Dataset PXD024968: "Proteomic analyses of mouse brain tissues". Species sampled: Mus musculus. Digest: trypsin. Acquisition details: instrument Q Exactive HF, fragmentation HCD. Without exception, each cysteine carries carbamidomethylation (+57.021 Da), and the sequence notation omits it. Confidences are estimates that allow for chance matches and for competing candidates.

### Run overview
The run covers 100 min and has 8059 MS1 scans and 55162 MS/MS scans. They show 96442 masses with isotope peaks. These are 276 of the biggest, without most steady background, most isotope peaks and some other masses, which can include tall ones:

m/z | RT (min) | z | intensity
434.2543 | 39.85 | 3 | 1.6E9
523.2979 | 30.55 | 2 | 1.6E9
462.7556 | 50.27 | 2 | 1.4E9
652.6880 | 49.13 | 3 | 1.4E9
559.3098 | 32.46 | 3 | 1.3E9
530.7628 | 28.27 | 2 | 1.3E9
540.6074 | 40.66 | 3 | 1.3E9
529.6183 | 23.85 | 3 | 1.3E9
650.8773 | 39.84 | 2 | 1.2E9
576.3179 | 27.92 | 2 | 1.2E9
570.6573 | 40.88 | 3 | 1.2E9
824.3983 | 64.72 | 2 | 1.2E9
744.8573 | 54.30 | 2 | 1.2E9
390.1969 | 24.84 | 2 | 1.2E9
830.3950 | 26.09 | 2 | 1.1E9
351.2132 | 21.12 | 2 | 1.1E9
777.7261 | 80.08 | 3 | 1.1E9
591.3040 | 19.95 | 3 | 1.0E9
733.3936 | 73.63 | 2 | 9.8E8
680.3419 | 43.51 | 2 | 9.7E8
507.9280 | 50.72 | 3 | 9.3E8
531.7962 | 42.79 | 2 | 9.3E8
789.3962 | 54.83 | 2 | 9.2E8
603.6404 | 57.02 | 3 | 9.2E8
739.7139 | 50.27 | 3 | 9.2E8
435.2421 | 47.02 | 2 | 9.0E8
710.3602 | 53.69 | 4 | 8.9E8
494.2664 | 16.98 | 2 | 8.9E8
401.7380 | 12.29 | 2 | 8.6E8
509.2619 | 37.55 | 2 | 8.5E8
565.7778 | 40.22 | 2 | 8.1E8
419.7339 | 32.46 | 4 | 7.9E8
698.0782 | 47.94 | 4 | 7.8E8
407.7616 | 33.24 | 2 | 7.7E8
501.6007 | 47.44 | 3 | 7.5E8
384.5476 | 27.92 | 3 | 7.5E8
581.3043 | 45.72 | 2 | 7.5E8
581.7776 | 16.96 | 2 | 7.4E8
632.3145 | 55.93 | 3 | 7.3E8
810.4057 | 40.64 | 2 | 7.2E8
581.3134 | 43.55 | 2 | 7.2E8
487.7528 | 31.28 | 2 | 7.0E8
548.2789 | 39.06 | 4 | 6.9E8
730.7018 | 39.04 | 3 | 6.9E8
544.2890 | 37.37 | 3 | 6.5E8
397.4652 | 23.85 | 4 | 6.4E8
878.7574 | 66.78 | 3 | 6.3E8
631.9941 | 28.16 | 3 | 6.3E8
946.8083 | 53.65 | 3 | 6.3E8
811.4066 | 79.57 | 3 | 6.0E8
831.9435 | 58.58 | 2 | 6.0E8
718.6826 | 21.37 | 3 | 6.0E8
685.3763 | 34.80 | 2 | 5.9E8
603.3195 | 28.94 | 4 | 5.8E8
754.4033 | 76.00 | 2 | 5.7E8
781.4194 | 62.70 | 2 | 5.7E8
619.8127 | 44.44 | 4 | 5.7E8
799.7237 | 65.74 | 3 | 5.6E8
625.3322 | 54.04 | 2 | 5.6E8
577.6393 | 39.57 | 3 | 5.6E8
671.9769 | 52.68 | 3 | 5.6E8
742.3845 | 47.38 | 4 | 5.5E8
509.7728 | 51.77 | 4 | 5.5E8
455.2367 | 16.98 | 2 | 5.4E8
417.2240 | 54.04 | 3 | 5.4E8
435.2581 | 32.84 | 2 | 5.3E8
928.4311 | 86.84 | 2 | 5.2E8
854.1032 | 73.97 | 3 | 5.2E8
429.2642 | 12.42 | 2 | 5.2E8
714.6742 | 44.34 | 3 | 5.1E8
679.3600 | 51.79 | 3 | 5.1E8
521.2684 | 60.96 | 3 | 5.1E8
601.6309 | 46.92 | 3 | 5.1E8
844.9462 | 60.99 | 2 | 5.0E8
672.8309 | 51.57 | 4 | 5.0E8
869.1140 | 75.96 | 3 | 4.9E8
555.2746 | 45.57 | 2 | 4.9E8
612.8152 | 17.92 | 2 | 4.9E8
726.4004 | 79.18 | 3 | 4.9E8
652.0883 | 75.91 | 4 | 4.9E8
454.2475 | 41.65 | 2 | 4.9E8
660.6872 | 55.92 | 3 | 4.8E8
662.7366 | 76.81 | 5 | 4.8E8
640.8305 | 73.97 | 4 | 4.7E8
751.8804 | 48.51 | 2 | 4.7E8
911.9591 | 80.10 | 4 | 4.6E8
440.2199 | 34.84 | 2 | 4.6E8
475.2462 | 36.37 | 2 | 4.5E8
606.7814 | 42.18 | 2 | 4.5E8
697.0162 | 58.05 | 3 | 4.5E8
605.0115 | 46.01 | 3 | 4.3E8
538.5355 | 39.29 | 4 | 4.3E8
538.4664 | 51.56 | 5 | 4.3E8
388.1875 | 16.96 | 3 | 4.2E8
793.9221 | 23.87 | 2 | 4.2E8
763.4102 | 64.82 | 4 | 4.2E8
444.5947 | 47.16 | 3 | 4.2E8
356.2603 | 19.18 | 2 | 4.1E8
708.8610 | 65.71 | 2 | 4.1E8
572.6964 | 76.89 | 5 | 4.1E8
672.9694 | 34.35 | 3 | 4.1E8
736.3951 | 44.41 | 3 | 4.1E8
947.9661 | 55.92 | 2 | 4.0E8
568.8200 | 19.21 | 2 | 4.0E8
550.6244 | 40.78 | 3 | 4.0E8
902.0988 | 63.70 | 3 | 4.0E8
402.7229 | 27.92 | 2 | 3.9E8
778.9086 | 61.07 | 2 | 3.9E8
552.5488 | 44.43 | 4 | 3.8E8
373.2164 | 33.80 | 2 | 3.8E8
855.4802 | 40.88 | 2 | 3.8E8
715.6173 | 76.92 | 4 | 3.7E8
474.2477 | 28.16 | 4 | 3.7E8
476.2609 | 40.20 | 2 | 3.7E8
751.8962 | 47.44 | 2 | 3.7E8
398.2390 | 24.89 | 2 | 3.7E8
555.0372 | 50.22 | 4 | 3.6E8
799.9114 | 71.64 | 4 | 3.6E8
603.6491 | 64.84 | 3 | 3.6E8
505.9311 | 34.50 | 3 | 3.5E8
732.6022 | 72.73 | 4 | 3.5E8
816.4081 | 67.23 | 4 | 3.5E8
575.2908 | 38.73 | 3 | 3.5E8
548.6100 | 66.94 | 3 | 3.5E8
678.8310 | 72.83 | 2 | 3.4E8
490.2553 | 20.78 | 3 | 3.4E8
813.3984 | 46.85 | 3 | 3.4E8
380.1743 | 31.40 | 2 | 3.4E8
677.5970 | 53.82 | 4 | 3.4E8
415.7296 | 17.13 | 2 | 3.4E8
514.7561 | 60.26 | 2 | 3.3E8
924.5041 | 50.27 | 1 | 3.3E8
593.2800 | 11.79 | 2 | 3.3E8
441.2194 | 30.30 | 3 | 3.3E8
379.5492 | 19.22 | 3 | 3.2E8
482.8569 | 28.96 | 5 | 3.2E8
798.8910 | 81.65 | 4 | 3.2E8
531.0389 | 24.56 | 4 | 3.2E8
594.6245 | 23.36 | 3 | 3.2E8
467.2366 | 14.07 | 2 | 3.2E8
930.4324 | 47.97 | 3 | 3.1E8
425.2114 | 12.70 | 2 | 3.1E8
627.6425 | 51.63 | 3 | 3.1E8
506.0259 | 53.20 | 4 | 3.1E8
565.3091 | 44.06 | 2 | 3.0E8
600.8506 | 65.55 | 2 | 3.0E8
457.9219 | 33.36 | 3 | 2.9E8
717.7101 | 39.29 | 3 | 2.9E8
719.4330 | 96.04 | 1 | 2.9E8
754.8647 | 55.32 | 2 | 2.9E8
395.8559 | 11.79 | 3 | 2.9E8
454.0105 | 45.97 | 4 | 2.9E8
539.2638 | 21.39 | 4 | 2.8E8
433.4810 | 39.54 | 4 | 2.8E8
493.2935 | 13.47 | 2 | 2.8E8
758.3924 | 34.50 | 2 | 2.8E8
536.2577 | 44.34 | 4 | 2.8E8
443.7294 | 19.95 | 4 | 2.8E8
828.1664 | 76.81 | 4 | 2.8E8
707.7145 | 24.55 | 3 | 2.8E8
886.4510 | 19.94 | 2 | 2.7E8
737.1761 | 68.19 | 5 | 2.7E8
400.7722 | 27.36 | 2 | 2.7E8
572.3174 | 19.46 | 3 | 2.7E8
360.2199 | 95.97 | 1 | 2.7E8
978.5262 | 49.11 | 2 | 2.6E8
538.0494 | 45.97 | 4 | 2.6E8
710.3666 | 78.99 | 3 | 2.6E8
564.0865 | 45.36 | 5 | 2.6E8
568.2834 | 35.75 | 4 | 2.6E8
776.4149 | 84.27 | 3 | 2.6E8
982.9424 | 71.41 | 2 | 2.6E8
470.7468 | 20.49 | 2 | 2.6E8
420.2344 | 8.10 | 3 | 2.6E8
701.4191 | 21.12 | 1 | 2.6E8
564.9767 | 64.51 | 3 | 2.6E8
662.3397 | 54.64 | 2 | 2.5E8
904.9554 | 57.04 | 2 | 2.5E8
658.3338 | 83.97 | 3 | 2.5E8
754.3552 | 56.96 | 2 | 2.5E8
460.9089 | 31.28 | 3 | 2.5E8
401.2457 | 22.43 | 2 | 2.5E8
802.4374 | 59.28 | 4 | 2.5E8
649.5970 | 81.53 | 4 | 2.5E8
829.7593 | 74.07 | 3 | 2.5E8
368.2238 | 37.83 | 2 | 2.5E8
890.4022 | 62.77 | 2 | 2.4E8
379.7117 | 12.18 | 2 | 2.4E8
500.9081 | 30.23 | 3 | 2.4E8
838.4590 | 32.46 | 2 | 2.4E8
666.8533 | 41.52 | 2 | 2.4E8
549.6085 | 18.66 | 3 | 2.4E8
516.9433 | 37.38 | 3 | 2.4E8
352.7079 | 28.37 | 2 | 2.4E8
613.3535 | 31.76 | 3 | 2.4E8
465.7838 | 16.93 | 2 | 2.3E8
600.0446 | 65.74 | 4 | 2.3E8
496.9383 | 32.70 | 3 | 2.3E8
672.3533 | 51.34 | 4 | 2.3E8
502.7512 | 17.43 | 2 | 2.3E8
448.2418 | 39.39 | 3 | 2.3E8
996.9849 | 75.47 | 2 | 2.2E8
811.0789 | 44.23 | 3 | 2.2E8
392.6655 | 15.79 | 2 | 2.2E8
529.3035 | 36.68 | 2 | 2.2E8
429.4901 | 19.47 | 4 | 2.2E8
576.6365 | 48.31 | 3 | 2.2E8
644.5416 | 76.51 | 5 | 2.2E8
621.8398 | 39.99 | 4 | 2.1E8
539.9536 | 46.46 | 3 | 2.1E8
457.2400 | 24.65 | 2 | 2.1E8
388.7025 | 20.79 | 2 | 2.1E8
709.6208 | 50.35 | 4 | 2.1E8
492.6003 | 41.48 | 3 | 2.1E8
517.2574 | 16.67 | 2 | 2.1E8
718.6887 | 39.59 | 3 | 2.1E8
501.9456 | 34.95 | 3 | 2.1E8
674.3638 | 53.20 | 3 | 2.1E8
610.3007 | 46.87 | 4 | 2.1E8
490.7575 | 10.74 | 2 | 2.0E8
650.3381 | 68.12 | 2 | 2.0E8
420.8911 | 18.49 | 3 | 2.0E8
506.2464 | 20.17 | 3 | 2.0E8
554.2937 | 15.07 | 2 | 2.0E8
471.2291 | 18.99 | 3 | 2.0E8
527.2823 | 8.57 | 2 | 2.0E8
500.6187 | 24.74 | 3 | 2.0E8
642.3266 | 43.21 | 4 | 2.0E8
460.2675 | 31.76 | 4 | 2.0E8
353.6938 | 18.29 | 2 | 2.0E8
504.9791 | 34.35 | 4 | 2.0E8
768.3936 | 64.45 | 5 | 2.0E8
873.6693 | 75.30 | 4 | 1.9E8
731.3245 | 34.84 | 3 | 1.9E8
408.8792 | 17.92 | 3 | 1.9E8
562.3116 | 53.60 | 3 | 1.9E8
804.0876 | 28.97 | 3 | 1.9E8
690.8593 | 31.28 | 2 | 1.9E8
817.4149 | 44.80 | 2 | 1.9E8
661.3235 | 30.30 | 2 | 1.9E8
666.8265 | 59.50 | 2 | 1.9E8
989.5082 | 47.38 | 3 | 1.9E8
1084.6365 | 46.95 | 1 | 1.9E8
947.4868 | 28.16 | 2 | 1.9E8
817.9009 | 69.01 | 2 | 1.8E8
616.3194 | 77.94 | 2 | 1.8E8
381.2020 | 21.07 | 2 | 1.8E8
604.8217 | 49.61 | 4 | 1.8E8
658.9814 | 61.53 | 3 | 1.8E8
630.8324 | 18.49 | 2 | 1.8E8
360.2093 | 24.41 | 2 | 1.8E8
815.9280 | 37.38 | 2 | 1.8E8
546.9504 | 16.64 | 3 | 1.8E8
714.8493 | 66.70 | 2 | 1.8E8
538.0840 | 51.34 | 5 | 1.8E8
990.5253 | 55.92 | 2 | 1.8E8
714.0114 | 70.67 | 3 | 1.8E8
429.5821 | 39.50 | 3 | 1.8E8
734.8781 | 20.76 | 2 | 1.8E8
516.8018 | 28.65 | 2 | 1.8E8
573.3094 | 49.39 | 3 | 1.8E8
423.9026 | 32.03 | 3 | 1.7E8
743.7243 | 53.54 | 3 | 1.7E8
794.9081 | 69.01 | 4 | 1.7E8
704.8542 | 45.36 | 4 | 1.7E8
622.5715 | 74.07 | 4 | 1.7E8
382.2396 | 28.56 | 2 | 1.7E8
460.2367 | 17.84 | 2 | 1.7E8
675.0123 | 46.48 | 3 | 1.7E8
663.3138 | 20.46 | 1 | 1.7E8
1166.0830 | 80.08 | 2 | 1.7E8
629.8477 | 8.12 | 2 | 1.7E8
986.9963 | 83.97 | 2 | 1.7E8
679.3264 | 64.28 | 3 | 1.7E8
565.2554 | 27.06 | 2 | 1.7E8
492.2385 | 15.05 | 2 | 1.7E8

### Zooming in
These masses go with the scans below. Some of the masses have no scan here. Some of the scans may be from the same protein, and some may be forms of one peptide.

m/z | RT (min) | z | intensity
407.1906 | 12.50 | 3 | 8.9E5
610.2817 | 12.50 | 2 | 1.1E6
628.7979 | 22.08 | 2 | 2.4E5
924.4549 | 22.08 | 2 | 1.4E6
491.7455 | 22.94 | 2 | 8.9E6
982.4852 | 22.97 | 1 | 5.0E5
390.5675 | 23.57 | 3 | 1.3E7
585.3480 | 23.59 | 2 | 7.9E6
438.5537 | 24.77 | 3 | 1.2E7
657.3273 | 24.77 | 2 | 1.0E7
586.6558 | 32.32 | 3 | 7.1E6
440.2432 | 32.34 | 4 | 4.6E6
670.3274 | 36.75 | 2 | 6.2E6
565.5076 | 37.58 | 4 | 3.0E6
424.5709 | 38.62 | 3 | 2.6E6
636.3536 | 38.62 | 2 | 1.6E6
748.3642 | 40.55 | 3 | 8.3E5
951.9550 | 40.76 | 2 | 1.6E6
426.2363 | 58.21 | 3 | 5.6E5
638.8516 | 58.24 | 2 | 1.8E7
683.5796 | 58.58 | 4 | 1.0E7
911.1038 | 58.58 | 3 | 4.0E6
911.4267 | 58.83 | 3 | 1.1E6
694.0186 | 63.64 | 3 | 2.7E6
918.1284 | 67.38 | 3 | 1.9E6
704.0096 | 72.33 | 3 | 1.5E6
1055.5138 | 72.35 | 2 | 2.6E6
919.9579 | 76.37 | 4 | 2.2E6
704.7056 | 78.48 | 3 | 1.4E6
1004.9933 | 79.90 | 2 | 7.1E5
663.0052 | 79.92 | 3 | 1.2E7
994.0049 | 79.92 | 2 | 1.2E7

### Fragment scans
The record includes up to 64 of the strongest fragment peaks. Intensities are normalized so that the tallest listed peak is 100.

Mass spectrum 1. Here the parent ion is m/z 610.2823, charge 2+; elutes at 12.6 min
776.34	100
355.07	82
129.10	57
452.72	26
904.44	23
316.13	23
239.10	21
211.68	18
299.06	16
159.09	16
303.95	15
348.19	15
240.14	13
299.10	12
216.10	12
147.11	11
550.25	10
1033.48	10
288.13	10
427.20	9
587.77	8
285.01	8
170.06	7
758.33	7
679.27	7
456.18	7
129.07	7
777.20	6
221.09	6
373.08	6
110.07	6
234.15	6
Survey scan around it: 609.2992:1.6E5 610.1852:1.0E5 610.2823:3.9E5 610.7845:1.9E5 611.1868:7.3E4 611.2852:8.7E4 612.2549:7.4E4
Call: WEKPESDGGSK
Confidence: 0.99
Runners-up: none in contention
From: Titin (Ttn, A2ASS6)
Ion assignments: y1-H2O at 129.10, y1 at 147.11, Imm-W at 159.09, y2 at 234.15, a2 at 288.13, b2 at 316.13, y4 at 348.19, b3-NH3 at 427.20, y9 2+ at 452.72, y6 at 550.25, y8-H2O at 758.33, y8 at 776.34, y9 at 904.44, y10 at 1033.48

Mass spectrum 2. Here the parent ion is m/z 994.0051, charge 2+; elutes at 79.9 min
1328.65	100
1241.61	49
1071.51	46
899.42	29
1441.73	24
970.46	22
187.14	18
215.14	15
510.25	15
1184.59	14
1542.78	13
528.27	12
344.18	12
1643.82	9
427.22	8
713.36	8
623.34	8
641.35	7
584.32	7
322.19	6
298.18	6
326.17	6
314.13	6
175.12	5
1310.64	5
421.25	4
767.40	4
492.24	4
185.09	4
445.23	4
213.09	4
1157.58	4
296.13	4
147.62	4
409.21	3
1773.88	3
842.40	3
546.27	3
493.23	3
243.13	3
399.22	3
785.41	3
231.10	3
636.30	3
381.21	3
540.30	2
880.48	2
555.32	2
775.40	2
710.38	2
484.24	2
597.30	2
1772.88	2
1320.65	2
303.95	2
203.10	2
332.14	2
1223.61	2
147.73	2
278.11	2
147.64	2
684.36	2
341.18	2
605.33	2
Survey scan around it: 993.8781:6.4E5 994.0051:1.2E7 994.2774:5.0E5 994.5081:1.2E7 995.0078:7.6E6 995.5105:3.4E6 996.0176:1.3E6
Call: TLETTISGLTAGEEYVFR
Confidence: 0.99
Runners-up: none in contention
From: Titin (Ttn, A2ASS6)
Ion assignments: y1 at 175.12, int TT-H2O at 185.09, a2 at 187.14, int TT at 203.10, int ET-H2O at 213.09, b2 at 215.14, int ET at 231.10, int LE at 243.13, int ETT-H2O at 314.13, y2 at 322.19, b3-H2O at 326.17, int ETT at 332.14, b3 at 344.18, y3 at 421.25, b4-H2O at 427.22, b4 at 445.23, b5-H2O at 528.27, b5 at 546.27, y4 at 584.32, b6-H2O at 641.35, y5 at 713.36, b8-H2O at 785.41, y6 at 842.40, y7 at 899.42, y8 at 970.46, y9 at 1071.51, y10 at 1184.59, y11-H2O at 1223.61, y11 at 1241.61, y12-H2O at 1310.64, y12 at 1328.65, y13 at 1441.73, y14 at 1542.78, y15 at 1643.82, y16 at 1772.88, y16 iso1 at 1773.88

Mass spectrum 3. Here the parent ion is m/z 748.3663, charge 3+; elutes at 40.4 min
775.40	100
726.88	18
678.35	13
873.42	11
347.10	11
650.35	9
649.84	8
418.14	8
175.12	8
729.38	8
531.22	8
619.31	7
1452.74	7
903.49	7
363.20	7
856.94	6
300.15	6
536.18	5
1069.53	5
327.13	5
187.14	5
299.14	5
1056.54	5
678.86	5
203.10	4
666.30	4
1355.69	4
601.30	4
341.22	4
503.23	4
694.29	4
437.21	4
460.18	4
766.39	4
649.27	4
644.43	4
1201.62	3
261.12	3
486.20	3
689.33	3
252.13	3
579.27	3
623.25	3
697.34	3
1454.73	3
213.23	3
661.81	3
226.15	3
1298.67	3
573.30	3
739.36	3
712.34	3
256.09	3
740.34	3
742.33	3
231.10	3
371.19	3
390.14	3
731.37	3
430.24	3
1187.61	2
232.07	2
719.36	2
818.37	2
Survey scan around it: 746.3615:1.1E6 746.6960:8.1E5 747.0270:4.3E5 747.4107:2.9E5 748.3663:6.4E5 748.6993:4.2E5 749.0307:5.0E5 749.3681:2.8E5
Call: ACDALYPPGPPSNPKVTDTSR
Confidence: 0.99
Runners-up: none in contention
From: Titin (Ttn, A2ASS6)
Ion assignments: y1 at 175.12, int PK at 226.15, b2 at 232.07, int PPG at 252.13, int YP at 261.12, int DAL at 300.15, b3 at 347.10, y3 at 363.20, b4 at 418.14, int CDAL at 460.18, a5 at 503.23, b5 at 531.22, y5 at 579.27, y12 2+ at 649.84, a6 at 666.30, y6 at 678.35, b6 at 694.29, y14 2+ at 726.88, y15-H2O 2+ at 766.39, y15 2+ at 775.40, y16 2+ at 856.94, y8 at 903.49, y11 at 1201.62, y12 at 1298.67, y13 at 1355.69, y14 at 1452.74

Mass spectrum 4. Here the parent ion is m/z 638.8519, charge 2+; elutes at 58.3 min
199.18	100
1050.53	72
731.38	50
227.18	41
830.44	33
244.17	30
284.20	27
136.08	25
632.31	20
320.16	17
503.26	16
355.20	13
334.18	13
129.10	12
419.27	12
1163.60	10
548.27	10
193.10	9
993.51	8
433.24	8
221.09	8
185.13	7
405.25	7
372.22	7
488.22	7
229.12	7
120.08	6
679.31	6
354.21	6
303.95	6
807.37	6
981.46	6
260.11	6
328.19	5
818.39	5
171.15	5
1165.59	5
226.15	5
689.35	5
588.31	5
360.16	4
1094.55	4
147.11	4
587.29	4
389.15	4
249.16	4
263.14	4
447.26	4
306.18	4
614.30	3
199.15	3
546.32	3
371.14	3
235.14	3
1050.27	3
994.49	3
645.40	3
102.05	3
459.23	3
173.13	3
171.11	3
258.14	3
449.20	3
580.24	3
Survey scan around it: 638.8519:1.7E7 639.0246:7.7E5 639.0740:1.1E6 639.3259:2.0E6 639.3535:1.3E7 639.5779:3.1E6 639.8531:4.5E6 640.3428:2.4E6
Call: ILGYVVEMQPK
Confidence: 0.99
Runners-up: none in contention
From: Titin (Ttn, A2ASS6)
Ion assignments: Imm-E at 102.05, y1-H2O at 129.10, Imm-Y at 136.08, y1 at 147.11, int LG at 171.11, int VV-CO at 171.15, int GY-CO at 193.10, int VV at 199.15, a2 at 199.18, int GY at 221.09, y2-H2O at 226.15, b2 at 227.18, int VE at 229.12, int YV-CO at 235.14, y2 at 244.17, int MQ at 260.11, int YV at 263.14, b3 at 284.20, int GYV at 320.16, int VVE at 328.19, int LGY at 334.18, y3-H2O at 354.21, y3-NH3 at 355.20, int VEM at 360.16, int EMQ-H2O at 371.14, y3 at 372.22, int EMQ at 389.15, int LGYV at 433.24, b4 at 447.26, int VVEM at 459.23, int VEMQ at 488.22, y4 at 503.26, b5 at 546.32, y5-H2O at 614.30, y5 at 632.31, b6 at 645.40, y6 at 731.38, y7 at 830.44, y8 at 993.51, y9 at 1050.53, y10 at 1163.60

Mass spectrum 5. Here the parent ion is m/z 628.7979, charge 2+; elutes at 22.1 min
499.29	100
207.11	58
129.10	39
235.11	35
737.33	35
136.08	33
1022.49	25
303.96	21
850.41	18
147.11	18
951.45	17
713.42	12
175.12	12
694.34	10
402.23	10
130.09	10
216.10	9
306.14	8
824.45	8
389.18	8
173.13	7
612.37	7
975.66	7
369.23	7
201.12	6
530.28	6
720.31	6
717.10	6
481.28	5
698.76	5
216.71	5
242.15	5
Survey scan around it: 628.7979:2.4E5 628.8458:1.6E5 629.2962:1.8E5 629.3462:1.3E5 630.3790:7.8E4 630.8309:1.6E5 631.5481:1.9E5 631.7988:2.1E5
Call: AYATITNNCTK
Confidence: 0.99
Runners-up: none in contention
From: Titin (Ttn, A2ASS6)
Ion assignments: y1-H2O at 129.10, y1-NH3 at 130.09, Imm-Y at 136.08, y1 at 147.11, a2 at 207.11, int TN at 216.10, b2 at 235.11, b3 at 306.14, b4-H2O at 389.18, y6 at 737.33, y7 at 850.41, y8 at 951.45, y9 at 1022.49

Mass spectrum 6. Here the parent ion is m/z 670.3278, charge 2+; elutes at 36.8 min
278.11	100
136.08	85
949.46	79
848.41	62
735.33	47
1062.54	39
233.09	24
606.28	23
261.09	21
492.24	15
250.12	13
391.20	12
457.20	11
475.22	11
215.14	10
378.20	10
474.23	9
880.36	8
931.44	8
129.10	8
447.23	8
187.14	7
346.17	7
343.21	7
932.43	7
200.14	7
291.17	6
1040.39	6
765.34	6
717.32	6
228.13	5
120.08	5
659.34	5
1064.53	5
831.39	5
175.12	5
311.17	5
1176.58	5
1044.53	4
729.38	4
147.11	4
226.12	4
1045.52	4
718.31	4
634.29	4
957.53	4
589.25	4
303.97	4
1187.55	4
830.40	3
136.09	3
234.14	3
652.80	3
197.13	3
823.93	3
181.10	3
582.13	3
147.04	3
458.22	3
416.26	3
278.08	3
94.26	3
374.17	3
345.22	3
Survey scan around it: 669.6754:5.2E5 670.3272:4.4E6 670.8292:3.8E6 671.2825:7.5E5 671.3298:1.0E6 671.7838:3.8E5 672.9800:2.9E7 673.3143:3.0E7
Call: YNLTLENNSGSK
Confidence: 0.99
Runners-up: none in contention
From: Titin (Ttn, A2ASS6)
Ion assignments: y1-H2O at 129.10, Imm-Y at 136.08, y1 at 147.11, int LT-CO at 187.14, int LT-H2O at 197.13, int NL-CO at 200.14, int LT at 215.14, int NL at 228.13, y2 at 234.14, a2 at 250.12, b2-NH3 at 261.09, b2 at 278.11, y3 at 291.17, b3-NH3 at 374.17, y4 at 378.20, b3 at 391.20, int TLEN at 458.22, b4-H2O at 474.23, b4-NH3 at 475.22, b4 at 492.24, y6-NH3 at 589.25, y6 at 606.28, y7-H2O at 717.32, y7 at 735.33, b7-H2O at 830.40, b7-NH3 at 831.39, b7 at 848.41, y9-H2O at 931.44, y9-NH3 at 932.43, y9 at 949.46, y10-H2O at 1044.53, y10-NH3 at 1045.52, y10 at 1062.54, y11 at 1176.58
Probable co-eluting peptide: LSTCDMCEVAR/2 at m/z 671.28, with y1 at 175.12, y3 at 345.22, y6 at 765.34, y7 at 880.36, y8 at 1040.39

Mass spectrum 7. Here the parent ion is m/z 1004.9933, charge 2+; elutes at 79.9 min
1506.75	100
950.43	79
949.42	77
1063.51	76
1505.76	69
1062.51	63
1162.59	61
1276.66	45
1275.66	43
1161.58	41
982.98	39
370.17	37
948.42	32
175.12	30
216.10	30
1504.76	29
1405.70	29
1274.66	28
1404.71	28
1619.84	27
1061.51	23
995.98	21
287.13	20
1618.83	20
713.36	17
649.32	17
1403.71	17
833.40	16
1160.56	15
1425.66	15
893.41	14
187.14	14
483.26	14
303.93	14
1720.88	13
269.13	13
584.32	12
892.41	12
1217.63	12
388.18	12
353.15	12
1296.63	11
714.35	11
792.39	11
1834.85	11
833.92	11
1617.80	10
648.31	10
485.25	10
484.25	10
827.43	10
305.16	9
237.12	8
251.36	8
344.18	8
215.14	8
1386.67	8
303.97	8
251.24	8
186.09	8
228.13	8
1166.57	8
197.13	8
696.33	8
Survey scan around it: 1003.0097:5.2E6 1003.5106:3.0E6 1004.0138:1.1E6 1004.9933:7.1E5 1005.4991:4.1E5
Call: no reliable match

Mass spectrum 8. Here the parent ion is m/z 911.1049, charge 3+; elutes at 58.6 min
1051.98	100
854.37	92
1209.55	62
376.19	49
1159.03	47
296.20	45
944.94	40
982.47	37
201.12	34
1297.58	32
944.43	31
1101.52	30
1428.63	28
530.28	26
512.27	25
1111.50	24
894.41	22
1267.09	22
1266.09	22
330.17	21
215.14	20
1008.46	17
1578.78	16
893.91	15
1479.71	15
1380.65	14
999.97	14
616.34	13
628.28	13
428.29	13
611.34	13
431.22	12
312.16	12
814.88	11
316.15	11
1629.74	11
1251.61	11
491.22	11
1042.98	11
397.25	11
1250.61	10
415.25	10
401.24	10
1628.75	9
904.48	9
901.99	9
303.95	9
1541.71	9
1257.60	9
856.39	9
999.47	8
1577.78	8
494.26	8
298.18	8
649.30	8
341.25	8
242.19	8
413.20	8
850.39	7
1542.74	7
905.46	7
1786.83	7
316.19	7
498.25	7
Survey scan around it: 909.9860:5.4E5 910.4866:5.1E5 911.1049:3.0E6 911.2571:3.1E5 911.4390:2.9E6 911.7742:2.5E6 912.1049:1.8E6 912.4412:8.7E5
Call: VTLTDVSQTSASLMWEKPEHDGGSR
Confidence: 0.99
Runners-up: none in contention
From: Titin (Ttn, A2ASS6)
Ion assignments: b2 at 201.12, int TL at 215.14, b3-H2O at 296.20, int TLT-H2O at 298.18, int LTD-H2O at 312.16, int TDV at 316.15, int TLT at 316.19, int LTD at 330.17, y4 at 376.19, b4-H2O at 397.25, b4 at 415.25, int TLTD at 431.22, y5 at 491.22, b5-H2O at 512.27, b5 at 530.28, b6-H2O at 611.34, y6 at 628.28, y11 2+ at 649.30, y14 2+ at 814.88, y15 2+ at 850.39, y8 at 854.37, y16 2+ at 893.91, y16 2+ iso1 at 894.41, y17 2+ at 944.43, y17 2+ iso1 at 944.94, y9 at 982.47, y18 2+ at 1008.46, y19-H2O 2+ at 1042.98, y19 2+ at 1051.98, y20 2+ at 1101.52, y10 at 1111.50, y21 2+ at 1159.03, y22 2+ at 1209.55, y23 2+ at 1266.09, y11 at 1297.58, y12 at 1428.63, y13 at 1541.71, y14 at 1628.75, y14 iso1 at 1629.74, y16 at 1786.83

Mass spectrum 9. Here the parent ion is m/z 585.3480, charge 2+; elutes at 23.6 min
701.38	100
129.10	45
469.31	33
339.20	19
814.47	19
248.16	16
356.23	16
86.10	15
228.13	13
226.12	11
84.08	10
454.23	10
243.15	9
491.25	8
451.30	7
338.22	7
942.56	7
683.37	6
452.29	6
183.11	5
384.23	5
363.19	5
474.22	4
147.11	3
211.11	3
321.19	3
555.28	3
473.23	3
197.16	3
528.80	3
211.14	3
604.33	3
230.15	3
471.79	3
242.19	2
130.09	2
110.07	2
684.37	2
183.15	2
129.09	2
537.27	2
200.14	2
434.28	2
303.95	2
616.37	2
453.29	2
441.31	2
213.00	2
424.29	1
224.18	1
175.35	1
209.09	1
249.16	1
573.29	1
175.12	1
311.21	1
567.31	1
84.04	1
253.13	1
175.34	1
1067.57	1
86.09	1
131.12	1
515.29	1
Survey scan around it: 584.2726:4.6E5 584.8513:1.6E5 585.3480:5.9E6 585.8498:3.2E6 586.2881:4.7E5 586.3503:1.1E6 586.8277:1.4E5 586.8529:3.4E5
Call: LNKIPIQDTK
Confidence: 0.99
Runners-up: none in contention
From: Titin (Ttn, A2ASS6)
Ion assignments: Imm-Q-NH3 at 84.04, Imm-K-NH3 at 84.08, Imm-L/I at 86.10, y1-H2O at 129.10, y1-NH3 at 130.09, y1 at 147.11, int IP-CO at 183.15, a2 at 200.14, b2-NH3 at 211.11, int IP at 211.14, b2 at 228.13, y2-H2O at 230.15, int KI at 242.19, int NK at 243.15, y2 at 248.16, b3-H2O at 338.22, b3-NH3 at 339.20, b3 at 356.23, y3 at 363.19, b4-H2O at 451.30, int PIQD at 454.23, b4 at 469.31, y8 2+ at 471.79, y4-H2O at 473.23, y4-NH3 at 474.22, y4 at 491.25, y9 2+ at 528.80, int PIQDT at 555.28, y5 at 604.33, y6-H2O at 683.37, y6 at 701.38, y7 at 814.47, y8 at 942.56

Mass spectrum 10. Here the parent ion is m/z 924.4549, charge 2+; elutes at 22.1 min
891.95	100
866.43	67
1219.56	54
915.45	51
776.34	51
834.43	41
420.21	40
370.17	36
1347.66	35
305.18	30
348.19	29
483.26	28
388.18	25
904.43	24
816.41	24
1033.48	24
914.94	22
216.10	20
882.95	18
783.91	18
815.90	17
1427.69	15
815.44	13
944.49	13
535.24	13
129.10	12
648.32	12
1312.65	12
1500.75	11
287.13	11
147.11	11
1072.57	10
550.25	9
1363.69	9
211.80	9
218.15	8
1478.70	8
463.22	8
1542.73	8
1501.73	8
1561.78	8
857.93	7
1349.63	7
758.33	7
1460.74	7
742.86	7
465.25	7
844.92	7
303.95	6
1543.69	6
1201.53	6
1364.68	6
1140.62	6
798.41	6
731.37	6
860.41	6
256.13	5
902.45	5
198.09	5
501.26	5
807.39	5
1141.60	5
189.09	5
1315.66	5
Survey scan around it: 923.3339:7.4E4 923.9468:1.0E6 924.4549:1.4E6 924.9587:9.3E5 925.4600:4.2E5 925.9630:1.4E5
Against scan 1, the neutral mass is about 628.35 Da heavier. The peaks in common include that scan's y1, y4, y6, y8, y9 and y10. Moved by the same mass: scan 1's b2 to 944.49 (b8 here).
Call: NTATIKWEKPESDGGSK
Confidence: 0.90
Runners-up: none in contention
From: Titin (Ttn, A2ASS6)
Ion assignments: y1-H2O at 129.10, y1 at 147.11, b2-H2O at 198.09, b2 at 216.10, b3 at 287.13, y4 at 348.19, b4-H2O at 370.17, b4 at 388.18, y5 at 463.22, b5-H2O at 483.26, b5 at 501.26, y6 at 550.25, y8-H2O at 758.33, y8 at 776.34, b7-NH3 at 798.41, b7 at 815.44, y9 at 904.43, p-H2O 2+ at 915.45, b8 at 944.49, y10 at 1033.48, b9 at 1072.57, y11-H2O at 1201.53, y11 at 1219.56, y12 at 1347.66, y13 at 1460.74, b13 at 1500.75, y14 at 1561.78
Probable co-eluting peptide: DTPPKREEM[Oxidation]VLDDSAK/2 at m/z 923.95, with y2 at 218.15, y3 at 305.18, y4 at 420.21, y5 at 535.24, y6 at 648.32, b11 at 1312.65, b12 at 1427.69

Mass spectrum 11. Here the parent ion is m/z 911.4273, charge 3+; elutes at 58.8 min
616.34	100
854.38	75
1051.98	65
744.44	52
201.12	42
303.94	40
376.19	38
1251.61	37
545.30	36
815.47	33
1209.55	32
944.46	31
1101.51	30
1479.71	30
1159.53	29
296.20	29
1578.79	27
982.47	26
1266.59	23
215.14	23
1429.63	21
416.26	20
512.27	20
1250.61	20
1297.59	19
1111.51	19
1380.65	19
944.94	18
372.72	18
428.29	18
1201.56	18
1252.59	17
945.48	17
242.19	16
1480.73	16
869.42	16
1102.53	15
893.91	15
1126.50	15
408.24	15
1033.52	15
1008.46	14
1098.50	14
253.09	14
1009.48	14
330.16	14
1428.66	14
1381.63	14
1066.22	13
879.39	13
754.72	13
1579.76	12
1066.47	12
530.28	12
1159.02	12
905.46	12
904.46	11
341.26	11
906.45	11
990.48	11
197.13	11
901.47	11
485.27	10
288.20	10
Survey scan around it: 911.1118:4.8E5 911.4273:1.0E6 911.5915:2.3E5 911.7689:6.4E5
Call: VTLTDVSQTSASLMWEKPEHDGGSR isolated at M+1
Confidence: 0.90
Runners-up: none in contention
From: Titin (Ttn, A2ASS6)
Ion assignments: b2 at 201.12, b3-H2O at 296.20, int LTD at 330.16, y4 at 376.19, b5-H2O at 512.27, b5 at 530.28, y8 at 854.38, y16 2+ at 893.91, b9 at 945.48, y9 at 982.47, y18 2+ at 1008.46, y19 2+ at 1051.98, y20 2+ at 1101.51, y10 at 1111.51, y21 2+ at 1159.02, y21 2+ iso1 at 1159.53, y22 2+ at 1209.55, y11 at 1297.59

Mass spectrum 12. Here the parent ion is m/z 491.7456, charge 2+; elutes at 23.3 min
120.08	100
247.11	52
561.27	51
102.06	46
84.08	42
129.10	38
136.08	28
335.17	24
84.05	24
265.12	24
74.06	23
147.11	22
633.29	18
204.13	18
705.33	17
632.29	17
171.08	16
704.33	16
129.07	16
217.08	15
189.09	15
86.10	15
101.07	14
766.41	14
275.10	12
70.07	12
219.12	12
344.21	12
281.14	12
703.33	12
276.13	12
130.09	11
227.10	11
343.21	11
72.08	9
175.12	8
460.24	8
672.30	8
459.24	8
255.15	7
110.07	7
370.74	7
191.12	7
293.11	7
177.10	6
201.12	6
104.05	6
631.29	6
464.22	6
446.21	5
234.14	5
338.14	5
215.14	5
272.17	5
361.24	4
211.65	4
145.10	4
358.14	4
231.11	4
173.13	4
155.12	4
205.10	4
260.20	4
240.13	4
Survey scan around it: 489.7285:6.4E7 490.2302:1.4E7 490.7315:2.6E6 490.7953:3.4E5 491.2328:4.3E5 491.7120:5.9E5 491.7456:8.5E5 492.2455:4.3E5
Call: TDGGQYTLK
Confidence: 0.99
Runners-up: none in contention
From: Titin (Ttn, A2ASS6)
Ion assignments: a1 at 74.06, Imm-Q-NH3 at 84.05, Imm-K-NH3 at 84.08, Imm-L/I at 86.10, Imm-Q at 101.07, y1-H2O at 129.10, y1-NH3 at 130.09, Imm-Y at 136.08, y1 at 147.11, a2 at 189.09, b2 at 217.08, y2 at 260.20, y3 at 361.24, y7 at 766.41

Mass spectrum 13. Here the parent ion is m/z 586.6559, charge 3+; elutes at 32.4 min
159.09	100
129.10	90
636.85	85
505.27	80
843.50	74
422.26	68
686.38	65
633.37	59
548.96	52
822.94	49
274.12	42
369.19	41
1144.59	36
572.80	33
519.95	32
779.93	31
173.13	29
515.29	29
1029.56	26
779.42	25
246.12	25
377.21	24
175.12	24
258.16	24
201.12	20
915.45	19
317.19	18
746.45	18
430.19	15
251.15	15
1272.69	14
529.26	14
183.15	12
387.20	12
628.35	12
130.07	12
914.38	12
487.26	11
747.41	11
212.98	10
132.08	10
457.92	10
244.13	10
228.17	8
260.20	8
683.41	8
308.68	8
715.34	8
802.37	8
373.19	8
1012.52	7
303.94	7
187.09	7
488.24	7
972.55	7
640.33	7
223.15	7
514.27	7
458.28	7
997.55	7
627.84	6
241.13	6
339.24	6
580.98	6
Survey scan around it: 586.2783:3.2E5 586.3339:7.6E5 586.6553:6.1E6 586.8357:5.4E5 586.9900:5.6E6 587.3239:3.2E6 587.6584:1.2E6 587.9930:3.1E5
Call: ISWVKDGEPLKQTTR
Confidence: 0.99
Runners-up: none in contention
From: Titin (Ttn, A2ASS6)
Ion assignments: Imm-W at 159.09, a2 at 173.13, y1 at 175.12, b2 at 201.12, int VK at 228.17, y4-H2O 2+ at 244.13, int SW-CO at 246.12, y2-H2O at 258.16, int SW at 274.12, y5-NH3 2+ at 308.68, y5 2+ at 317.19, int PLK at 339.24, b3-H2O at 369.19, int SWV at 373.19, y3 at 377.21, b3 at 387.20, y7 2+ at 422.26, int KDGE at 430.19, y12 3+ at 457.92, y4-H2O at 487.26, y4-NH3 at 488.24, y4 at 505.27, y9 2+ at 515.29, y13 3+ at 519.95, y14 3+ at 548.96, y10 2+ at 572.80, p-NH3 3+ at 580.98, y11-H2O 2+ at 627.84, y5 at 633.37, y11 2+ at 636.85, y12 2+ at 686.38, y6 at 746.45, y13 2+ at 779.42, y13 2+ iso1 at 779.93, y14 2+ at 822.94, y7 at 843.50, b8 at 915.45, y8 at 972.55, y9 at 1029.56, y10 at 1144.59, y11 at 1272.69

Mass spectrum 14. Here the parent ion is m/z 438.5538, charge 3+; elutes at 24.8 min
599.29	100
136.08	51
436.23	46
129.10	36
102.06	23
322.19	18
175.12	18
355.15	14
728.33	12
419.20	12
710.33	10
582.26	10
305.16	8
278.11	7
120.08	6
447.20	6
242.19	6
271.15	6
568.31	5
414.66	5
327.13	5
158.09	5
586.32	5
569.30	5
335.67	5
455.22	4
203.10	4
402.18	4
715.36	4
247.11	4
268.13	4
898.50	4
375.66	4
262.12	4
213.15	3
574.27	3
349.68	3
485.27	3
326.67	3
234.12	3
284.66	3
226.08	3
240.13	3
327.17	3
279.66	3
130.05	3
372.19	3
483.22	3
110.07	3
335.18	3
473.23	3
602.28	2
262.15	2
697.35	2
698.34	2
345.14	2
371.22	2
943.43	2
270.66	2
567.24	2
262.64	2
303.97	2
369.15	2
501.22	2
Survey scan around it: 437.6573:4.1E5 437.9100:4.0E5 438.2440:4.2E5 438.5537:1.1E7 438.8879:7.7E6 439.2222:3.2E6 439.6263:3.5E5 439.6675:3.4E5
Call: LKENTEYNFR
Confidence: 0.95
Runners-up: none in contention
From: Titin (Ttn, A2ASS6)
Ion assignments: Imm-E at 102.06, Imm-F at 120.08, Imm-Y at 136.08, y1-NH3 at 158.09, y1 at 175.12, int NF-CO at 234.12, b2 at 242.19, int NF at 262.12, int YN at 278.11, b5-H2O 2+ at 284.66, y2-NH3 at 305.16, y2 at 322.19, int ENT-H2O at 327.13, int ENT at 345.14, b3 at 371.22, int KEN at 372.19, y3-NH3 at 419.20, y3 at 436.23, int KENT at 473.23, b4 at 485.27, b5-H2O at 568.31, y4-NH3 at 582.26, b5 at 586.32, y4 at 599.29, b6-H2O at 697.35, y5-H2O at 710.33, b6 at 715.36, y5 at 728.33, y7 at 943.43

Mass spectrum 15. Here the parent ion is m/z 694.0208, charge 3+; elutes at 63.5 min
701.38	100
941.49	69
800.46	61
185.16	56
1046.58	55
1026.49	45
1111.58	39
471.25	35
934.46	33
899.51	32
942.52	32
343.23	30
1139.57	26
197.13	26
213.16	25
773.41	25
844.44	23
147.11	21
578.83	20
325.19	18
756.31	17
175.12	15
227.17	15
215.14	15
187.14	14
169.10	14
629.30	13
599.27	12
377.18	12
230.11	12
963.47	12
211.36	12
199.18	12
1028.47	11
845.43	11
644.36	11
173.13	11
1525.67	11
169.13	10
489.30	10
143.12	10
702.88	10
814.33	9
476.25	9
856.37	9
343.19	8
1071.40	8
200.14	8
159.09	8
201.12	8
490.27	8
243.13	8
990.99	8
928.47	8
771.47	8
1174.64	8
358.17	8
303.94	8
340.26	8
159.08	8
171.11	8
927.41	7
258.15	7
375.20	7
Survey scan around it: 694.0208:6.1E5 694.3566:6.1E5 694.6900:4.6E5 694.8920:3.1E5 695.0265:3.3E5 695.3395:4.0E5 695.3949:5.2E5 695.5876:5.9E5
Call: VLASNEYGIGLPAETAEPVK, carrying a sodium ion in place of a proton (+21.982 Da) at an undetermined site
Confidence: 0.90
Runners-up: none in contention
From: Titin (Ttn, A2ASS6)
Ion assignments: y1 at 147.11, a2 at 185.16, b2 at 213.16, y3 at 343.23, y9 2+ at 471.25, int PAETAE at 599.27, y6 at 644.36, y7 at 773.41, y8 at 844.44, b8 at 856.37, y18 2+ at 934.46, y9 at 941.49, y19 2+ at 990.99, b10 at 1026.49, y11 at 1111.58, b11 at 1139.57

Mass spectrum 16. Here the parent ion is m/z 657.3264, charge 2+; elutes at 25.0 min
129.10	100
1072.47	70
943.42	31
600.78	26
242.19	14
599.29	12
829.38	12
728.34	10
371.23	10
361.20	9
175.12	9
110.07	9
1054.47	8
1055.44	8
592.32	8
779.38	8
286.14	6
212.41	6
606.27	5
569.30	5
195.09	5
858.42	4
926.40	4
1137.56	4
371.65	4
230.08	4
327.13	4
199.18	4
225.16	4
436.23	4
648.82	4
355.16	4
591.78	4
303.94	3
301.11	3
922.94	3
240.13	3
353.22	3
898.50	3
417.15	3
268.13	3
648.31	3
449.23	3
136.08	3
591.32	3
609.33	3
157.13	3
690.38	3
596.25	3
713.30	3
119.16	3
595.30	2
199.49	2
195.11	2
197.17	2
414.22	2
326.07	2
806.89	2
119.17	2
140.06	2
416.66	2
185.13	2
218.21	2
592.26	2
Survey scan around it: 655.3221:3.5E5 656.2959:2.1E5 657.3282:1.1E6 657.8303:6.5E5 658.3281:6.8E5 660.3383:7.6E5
Same neutral mass as scan 14, in a different charge state and at about the same time. Shared peaks include scan 14's b2, b3, y1, y3, y4, y5 and y7.
Call: LKENTEYNFR
Confidence: 0.99
Runners-up: none in contention
From: Titin (Ttn, A2ASS6)
Ion assignments: Imm-Y at 136.08, y1 at 175.12, b2-NH3 at 225.16, b2 at 242.19, b3-H2O at 353.22, b3 at 371.23, y3 at 436.23, y9-H2O 2+ at 591.78, y4 at 599.29, y9 2+ at 600.78, p-H2O 2+ at 648.31, p-NH3 2+ at 648.82, y5 at 728.34, y6 at 829.38, y7-NH3 at 926.40, y7 at 943.42, y8-H2O at 1054.47, y8-NH3 at 1055.44, y8 at 1072.47

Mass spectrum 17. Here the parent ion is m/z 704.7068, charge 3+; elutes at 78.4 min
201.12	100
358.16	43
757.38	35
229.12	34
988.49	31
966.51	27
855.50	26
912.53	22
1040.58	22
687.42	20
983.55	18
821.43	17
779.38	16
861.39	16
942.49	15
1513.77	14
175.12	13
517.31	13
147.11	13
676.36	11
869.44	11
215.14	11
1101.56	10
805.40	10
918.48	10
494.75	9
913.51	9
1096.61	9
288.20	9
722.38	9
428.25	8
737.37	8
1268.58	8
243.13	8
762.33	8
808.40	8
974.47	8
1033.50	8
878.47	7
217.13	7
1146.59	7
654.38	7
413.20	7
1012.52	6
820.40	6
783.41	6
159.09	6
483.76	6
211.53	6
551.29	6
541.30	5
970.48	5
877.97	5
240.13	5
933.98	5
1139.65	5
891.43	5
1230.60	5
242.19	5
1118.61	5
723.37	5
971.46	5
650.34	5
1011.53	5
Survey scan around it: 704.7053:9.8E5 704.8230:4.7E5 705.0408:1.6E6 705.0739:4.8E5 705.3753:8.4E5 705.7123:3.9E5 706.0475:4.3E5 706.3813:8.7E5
Call: unassigned

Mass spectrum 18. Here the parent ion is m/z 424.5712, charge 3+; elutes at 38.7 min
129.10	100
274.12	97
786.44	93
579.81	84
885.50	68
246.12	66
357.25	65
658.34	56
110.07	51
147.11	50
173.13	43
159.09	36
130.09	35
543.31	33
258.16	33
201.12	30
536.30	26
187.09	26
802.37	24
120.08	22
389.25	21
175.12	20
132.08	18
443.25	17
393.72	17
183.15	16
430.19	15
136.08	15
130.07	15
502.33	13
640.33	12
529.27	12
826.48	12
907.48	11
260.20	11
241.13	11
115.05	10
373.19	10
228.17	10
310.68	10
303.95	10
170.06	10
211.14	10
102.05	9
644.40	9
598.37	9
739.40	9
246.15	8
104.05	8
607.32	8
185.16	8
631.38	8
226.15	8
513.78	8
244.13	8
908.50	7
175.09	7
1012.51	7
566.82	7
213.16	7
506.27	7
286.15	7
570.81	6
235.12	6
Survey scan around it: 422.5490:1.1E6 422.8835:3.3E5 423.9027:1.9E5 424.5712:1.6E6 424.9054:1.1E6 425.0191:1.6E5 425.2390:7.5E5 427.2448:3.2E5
Relative to scan 13, this peptide measures about 486.25 Da lighter. Recurring here: scan 13's b2. Shifted by that mass: that scan's y5 to 147.11 (y1 here), y6 to 260.20 (y2 here), y7 to 357.25 (y3 here), y9 to 543.31 (y5 here), y10 to 658.34 (y6 here).
Call: ISWVKDGEPLK
Confidence: 0.99
Runners-up: none in contention
From: Titin (Ttn, A2ASS6)
Ion assignments: Imm-E at 102.05, y1-H2O at 129.10, y1-NH3 at 130.09, y1 at 147.11, Imm-W at 159.09, a2 at 173.13, int PL-CO at 183.15, b2 at 201.12, int PL at 211.14, int VK at 228.17, int KD at 244.13, int SW-CO at 246.12, y2 at 260.20, int SW at 274.12, y3 at 357.25, int SWV at 373.19, y7 2+ at 393.72, int KDGE at 430.19, y8 2+ at 443.25, y9 2+ at 536.30, y5 at 543.31, y10-H2O 2+ at 570.81, y10 2+ at 579.81, y6-H2O at 640.33, y6 at 658.34, y7 at 786.44, y8 at 885.50, b9 at 1012.51

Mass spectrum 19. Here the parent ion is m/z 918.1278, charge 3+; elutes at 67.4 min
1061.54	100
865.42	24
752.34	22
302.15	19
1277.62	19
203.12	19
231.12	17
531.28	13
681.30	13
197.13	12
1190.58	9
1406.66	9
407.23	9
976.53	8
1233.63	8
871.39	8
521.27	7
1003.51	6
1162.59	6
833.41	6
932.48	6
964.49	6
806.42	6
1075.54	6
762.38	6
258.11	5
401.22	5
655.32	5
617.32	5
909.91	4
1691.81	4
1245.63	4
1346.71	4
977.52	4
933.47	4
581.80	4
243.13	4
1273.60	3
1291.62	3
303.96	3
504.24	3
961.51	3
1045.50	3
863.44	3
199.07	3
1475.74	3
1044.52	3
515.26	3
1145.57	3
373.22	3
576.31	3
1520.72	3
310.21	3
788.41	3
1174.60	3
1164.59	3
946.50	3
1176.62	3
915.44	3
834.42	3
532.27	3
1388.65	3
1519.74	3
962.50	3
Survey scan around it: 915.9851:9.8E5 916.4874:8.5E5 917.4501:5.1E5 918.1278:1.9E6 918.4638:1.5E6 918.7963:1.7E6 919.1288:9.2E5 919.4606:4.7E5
Call: VMAVNKYGIGEALESEPVIACNPYK
Confidence: 0.99
Runners-up: none in contention
From: Titin (Ttn, A2ASS6)
Ion assignments: int PV at 197.13, a2 at 203.12, b2 at 231.12, int LE at 243.13, int GEA at 258.11, b3 at 302.15, int PVI at 310.21, a4 at 373.22, b4 at 401.22, y3 at 407.23, y4-NH3 at 504.24, b5 at 515.26, y4 at 521.27, y9 2+ at 531.28, b11 2+ at 581.80, b12 2+ at 617.32, int PVIACN at 655.32, y5 at 681.30, y6 at 752.34, b7-H2O at 788.41, b7 at 806.42, b8 at 863.44, y7 at 865.42, y8 at 964.49, b9 at 976.53, y9-NH3 at 1044.52, y9 at 1061.54, b11-NH3 at 1145.57, b11 at 1162.59, y10 at 1190.58, b12 at 1233.63, y11 at 1277.62, b13 at 1346.71, y12-H2O at 1388.65, y12 at 1406.66, b14 at 1475.74, y13 at 1519.74, b16 at 1691.81

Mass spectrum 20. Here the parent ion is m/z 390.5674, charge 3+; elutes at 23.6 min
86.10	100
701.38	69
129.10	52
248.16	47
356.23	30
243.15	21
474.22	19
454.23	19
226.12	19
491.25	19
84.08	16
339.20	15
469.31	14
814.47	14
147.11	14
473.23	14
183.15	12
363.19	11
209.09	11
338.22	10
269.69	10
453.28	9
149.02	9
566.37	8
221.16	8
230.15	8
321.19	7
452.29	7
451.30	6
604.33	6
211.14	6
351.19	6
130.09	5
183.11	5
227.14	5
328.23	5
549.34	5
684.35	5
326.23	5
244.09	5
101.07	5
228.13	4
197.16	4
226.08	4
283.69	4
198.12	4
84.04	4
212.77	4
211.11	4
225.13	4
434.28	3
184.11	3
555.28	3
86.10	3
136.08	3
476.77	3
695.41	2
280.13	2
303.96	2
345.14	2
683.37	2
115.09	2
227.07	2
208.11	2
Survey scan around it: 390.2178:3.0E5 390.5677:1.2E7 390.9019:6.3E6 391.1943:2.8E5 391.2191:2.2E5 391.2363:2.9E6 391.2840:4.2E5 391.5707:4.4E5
Same neutral mass as scan 9, at another charge and at about the same time. The peaks in common include that scan's b4, y1, y2, y3, y4, y5, y6 and y7.
Call: LNKIPIQDTK
Confidence: 0.99
Runners-up: none in contention
From: Titin (Ttn, A2ASS6)
Ion assignments: Imm-Q-NH3 at 84.04, Imm-K-NH3 at 84.08, Imm-L/I at 86.10, Imm-Q at 101.07, y1-H2O at 129.10, y1-NH3 at 130.09, y1 at 147.11, int IP-CO at 183.15, b2-NH3 at 211.11, int IP at 211.14, b2 at 228.13, y2-H2O at 230.15, int NK at 243.15, int QD at 244.09, y2 at 248.16, b5 2+ at 283.69, a3 at 328.23, b3-H2O at 338.22, b3-NH3 at 339.20, int QDT at 345.14, y6 2+ at 351.19, b3 at 356.23, y3 at 363.19, b4-H2O at 451.30, b4-NH3 at 452.29, int NKIP at 453.28, int PIQD at 454.23, b4 at 469.31, y4-H2O at 473.23, y4-NH3 at 474.22, y4 at 491.25, b5-NH3 at 549.34, int PIQDT at 555.28, b5 at 566.37, y5 at 604.33, y6-H2O at 683.37, y6-NH3 at 684.35, y6 at 701.38, y7 at 814.47

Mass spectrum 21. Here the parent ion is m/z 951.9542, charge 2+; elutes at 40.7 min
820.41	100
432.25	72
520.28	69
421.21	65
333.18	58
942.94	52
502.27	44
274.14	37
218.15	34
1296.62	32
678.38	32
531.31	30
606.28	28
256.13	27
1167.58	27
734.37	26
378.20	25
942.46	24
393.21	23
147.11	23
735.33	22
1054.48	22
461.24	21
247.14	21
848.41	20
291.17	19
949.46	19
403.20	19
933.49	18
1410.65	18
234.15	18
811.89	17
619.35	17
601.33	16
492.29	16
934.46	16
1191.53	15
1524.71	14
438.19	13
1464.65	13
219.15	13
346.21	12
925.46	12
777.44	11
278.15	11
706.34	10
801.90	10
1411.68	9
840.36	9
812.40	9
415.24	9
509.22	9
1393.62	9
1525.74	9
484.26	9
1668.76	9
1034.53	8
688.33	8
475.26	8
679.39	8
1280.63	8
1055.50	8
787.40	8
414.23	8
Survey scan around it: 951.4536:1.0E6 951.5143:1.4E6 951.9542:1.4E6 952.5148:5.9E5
Call: FDSGRYNLTLENNSGSK isolated at M+1
Confidence: 0.99
Runners-up: none in contention
From: Titin (Ttn, A2ASS6)
Ion assignments: y1 at 147.11, y2 at 234.15, y3-NH3 at 274.14, y3 at 291.17, y4 at 378.20, y6 at 606.28, y7 at 735.33, y15-NH3 2+ at 811.89, y15 2+ at 820.41, b7 at 840.36, y8 at 848.41, p-H2O 2+ at 942.46, p-NH3 2+ at 942.94, y9 at 949.46, b9 at 1054.48, b10 at 1167.58, b11 at 1296.62, b12 at 1410.65, b13 at 1524.71, b15 at 1668.76

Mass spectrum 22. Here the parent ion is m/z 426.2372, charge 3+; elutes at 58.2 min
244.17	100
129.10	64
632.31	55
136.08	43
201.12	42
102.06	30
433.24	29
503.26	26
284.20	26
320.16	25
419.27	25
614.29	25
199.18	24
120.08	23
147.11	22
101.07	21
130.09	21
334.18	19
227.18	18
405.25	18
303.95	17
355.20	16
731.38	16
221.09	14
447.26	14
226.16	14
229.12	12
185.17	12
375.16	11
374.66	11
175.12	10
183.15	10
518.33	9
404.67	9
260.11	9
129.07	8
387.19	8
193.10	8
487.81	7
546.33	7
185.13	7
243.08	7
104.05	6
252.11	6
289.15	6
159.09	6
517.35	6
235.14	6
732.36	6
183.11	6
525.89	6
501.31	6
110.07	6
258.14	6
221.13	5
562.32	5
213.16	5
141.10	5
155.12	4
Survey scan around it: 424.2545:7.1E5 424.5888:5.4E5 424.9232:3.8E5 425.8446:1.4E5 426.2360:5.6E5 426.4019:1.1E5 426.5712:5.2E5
The same neutral mass as scan 4, in a different charge state and at about the same time. Shared peaks include scan 4's b3, b4, b5, y1, y2, y4, y5 and y6.
Call: ILGYVVEMQPK
Confidence: 0.99
Runners-up: none in contention
From: Titin (Ttn, A2ASS6)
Ion assignments: Imm-Q at 101.07, Imm-E at 102.06, Imm-M at 104.05, y1-H2O at 129.10, y1-NH3 at 130.09, Imm-Y at 136.08, y1 at 147.11, int GY-CO at 193.10, a2 at 199.18, int VE-CO at 201.12, int GY at 221.09, y2-H2O at 226.16, b2 at 227.18, int VE at 229.12, y2 at 244.17, int MQ at 260.11, b3 at 284.20, int GYV at 320.16, int LGY at 334.18, y3-NH3 at 355.20, a4 at 419.27, int LGYV at 433.24, b4 at 447.26, y4 at 503.26, b5 at 546.33, y5-H2O at 614.29, y5 at 632.31, y6 at 731.38

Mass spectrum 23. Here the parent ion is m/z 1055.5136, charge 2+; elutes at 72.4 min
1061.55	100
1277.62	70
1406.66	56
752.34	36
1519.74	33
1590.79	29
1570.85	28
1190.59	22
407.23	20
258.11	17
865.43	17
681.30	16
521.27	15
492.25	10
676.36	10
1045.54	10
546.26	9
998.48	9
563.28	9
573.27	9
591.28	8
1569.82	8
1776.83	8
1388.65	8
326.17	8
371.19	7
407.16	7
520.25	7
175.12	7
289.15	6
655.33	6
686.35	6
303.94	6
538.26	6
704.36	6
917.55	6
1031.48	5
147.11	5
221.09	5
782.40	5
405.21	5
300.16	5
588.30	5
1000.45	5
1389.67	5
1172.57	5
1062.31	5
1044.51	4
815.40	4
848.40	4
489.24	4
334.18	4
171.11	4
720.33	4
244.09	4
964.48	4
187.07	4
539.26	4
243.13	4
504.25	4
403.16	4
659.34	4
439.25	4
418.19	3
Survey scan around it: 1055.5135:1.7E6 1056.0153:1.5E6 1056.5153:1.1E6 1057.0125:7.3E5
Compared with scan 19, the neutral mass is about 642.35 Da lighter. Shared peaks include scan 19's y6, y7, y8, y9, y10, y11, y12 and y13. Moved by the same mass: scan 19's b8 to 221.09 (b2 here), b9 to 334.18 (b3 here), b11 to 520.25 (b5 here), b12 to 591.28 (b6 here), b13 to 704.36 (b7 here).
Call: YGIGEALESEPVIACNPYK
Confidence: 0.99
Runners-up: none in contention
From: Titin (Ttn, A2ASS6)
Ion assignments: y1 at 147.11, int GI at 171.11, int GE at 187.07, b2 at 221.09, int LE at 243.13, int GEA at 258.11, int IGE at 300.16, int EPV at 326.17, b3 at 334.18, int IGEA at 371.19, y3 at 407.23, int EPVI at 439.25, a5 at 492.25, y4-NH3 at 504.25, b5 at 520.25, y4 at 521.27, a6 at 563.28, b6-H2O at 573.27, b6 at 591.28, a7 at 676.36, y5 at 681.30, b7-H2O at 686.35, b7 at 704.36, y6 at 752.34, b8-H2O at 815.40, y7-NH3 at 848.40, y7 at 865.43, y8 at 964.48, b10-H2O at 1031.48, y9-NH3 at 1044.51, y9 at 1061.55, y10-H2O at 1172.57, y10 at 1190.59, y11 at 1277.62, y12-H2O at 1388.65, y12 at 1406.66, y13 at 1519.74, y14 at 1590.79, y16 at 1776.83

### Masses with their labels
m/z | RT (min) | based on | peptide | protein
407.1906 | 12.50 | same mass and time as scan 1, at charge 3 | WEKPESDGGSK | Ttn
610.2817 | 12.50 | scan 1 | WEKPESDGGSK | Ttn
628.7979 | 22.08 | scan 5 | AYATITNNCTK | Ttn
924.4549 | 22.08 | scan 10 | NTATIKWEKPESDGGSK | Ttn
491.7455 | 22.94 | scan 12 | TDGGQYTLK | Ttn
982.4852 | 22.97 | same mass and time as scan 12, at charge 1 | TDGGQYTLK | Ttn
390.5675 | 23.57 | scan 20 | LNKIPIQDTK | Ttn
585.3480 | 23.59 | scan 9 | LNKIPIQDTK | Ttn
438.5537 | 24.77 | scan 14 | LKENTEYNFR | Ttn
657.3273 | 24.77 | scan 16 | LKENTEYNFR | Ttn
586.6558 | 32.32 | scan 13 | ISWVKDGEPLKQTTR | Ttn
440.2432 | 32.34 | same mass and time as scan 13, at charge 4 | ISWVKDGEPLKQTTR | Ttn
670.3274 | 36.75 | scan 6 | YNLTLENNSGSK | Ttn
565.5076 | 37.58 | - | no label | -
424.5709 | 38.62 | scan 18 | ISWVKDGEPLK | Ttn
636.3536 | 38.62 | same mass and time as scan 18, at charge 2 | ISWVKDGEPLK | Ttn
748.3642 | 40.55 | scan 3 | ACDALYPPGPPSNPKVTDTSR | Ttn
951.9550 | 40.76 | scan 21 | FDSGRYNLTLENNSGSK isolated at M+1 | Ttn
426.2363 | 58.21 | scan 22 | ILGYVVEMQPK | Ttn
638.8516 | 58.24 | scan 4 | ILGYVVEMQPK | Ttn
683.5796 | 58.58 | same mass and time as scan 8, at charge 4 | VTLTDVSQTSASLMWEKPEHDGGSR | Ttn
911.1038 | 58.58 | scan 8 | VTLTDVSQTSASLMWEKPEHDGGSR | Ttn
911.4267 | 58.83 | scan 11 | VTLTDVSQTSASLMWEKPEHDGGSR isolated at M+1 | Ttn
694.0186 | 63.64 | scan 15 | VLASNEYGIGLPAETAEPVK with a sodium ion in place of a proton (+21.982 Da); the site is not settled | Ttn
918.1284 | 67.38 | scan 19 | VMAVNKYGIGEALESEPVIACNPYK | Ttn
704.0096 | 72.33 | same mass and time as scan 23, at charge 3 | YGIGEALESEPVIACNPYK | Ttn
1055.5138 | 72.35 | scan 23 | YGIGEALESEPVIACNPYK | Ttn
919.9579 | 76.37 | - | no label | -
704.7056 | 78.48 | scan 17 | no label | -
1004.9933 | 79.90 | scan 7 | no label | -
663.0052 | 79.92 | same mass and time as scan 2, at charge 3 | TLETTISGLTAGEEYVFR | Ttn
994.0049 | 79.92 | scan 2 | TLETTISGLTAGEEYVFR | Ttn

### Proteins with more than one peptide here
- Scans 1, 2, 3, 4, 5, 6, 8, 9, 10, 11, 12, 13, 14, 15, 16, 18, 19, 20, 21, 22 and 23: 17 peptides of Titin (Ttn, A2ASS6). These scans cover residues 26008-26043, 26132-26146, 26343-26352, 26563-26571, 26665-26689, 26785-26805, 26857-26866, 26960-26976, 27033-27043, 27061-27080, 27099-27115 and 27139-27156 of its 35213 residues.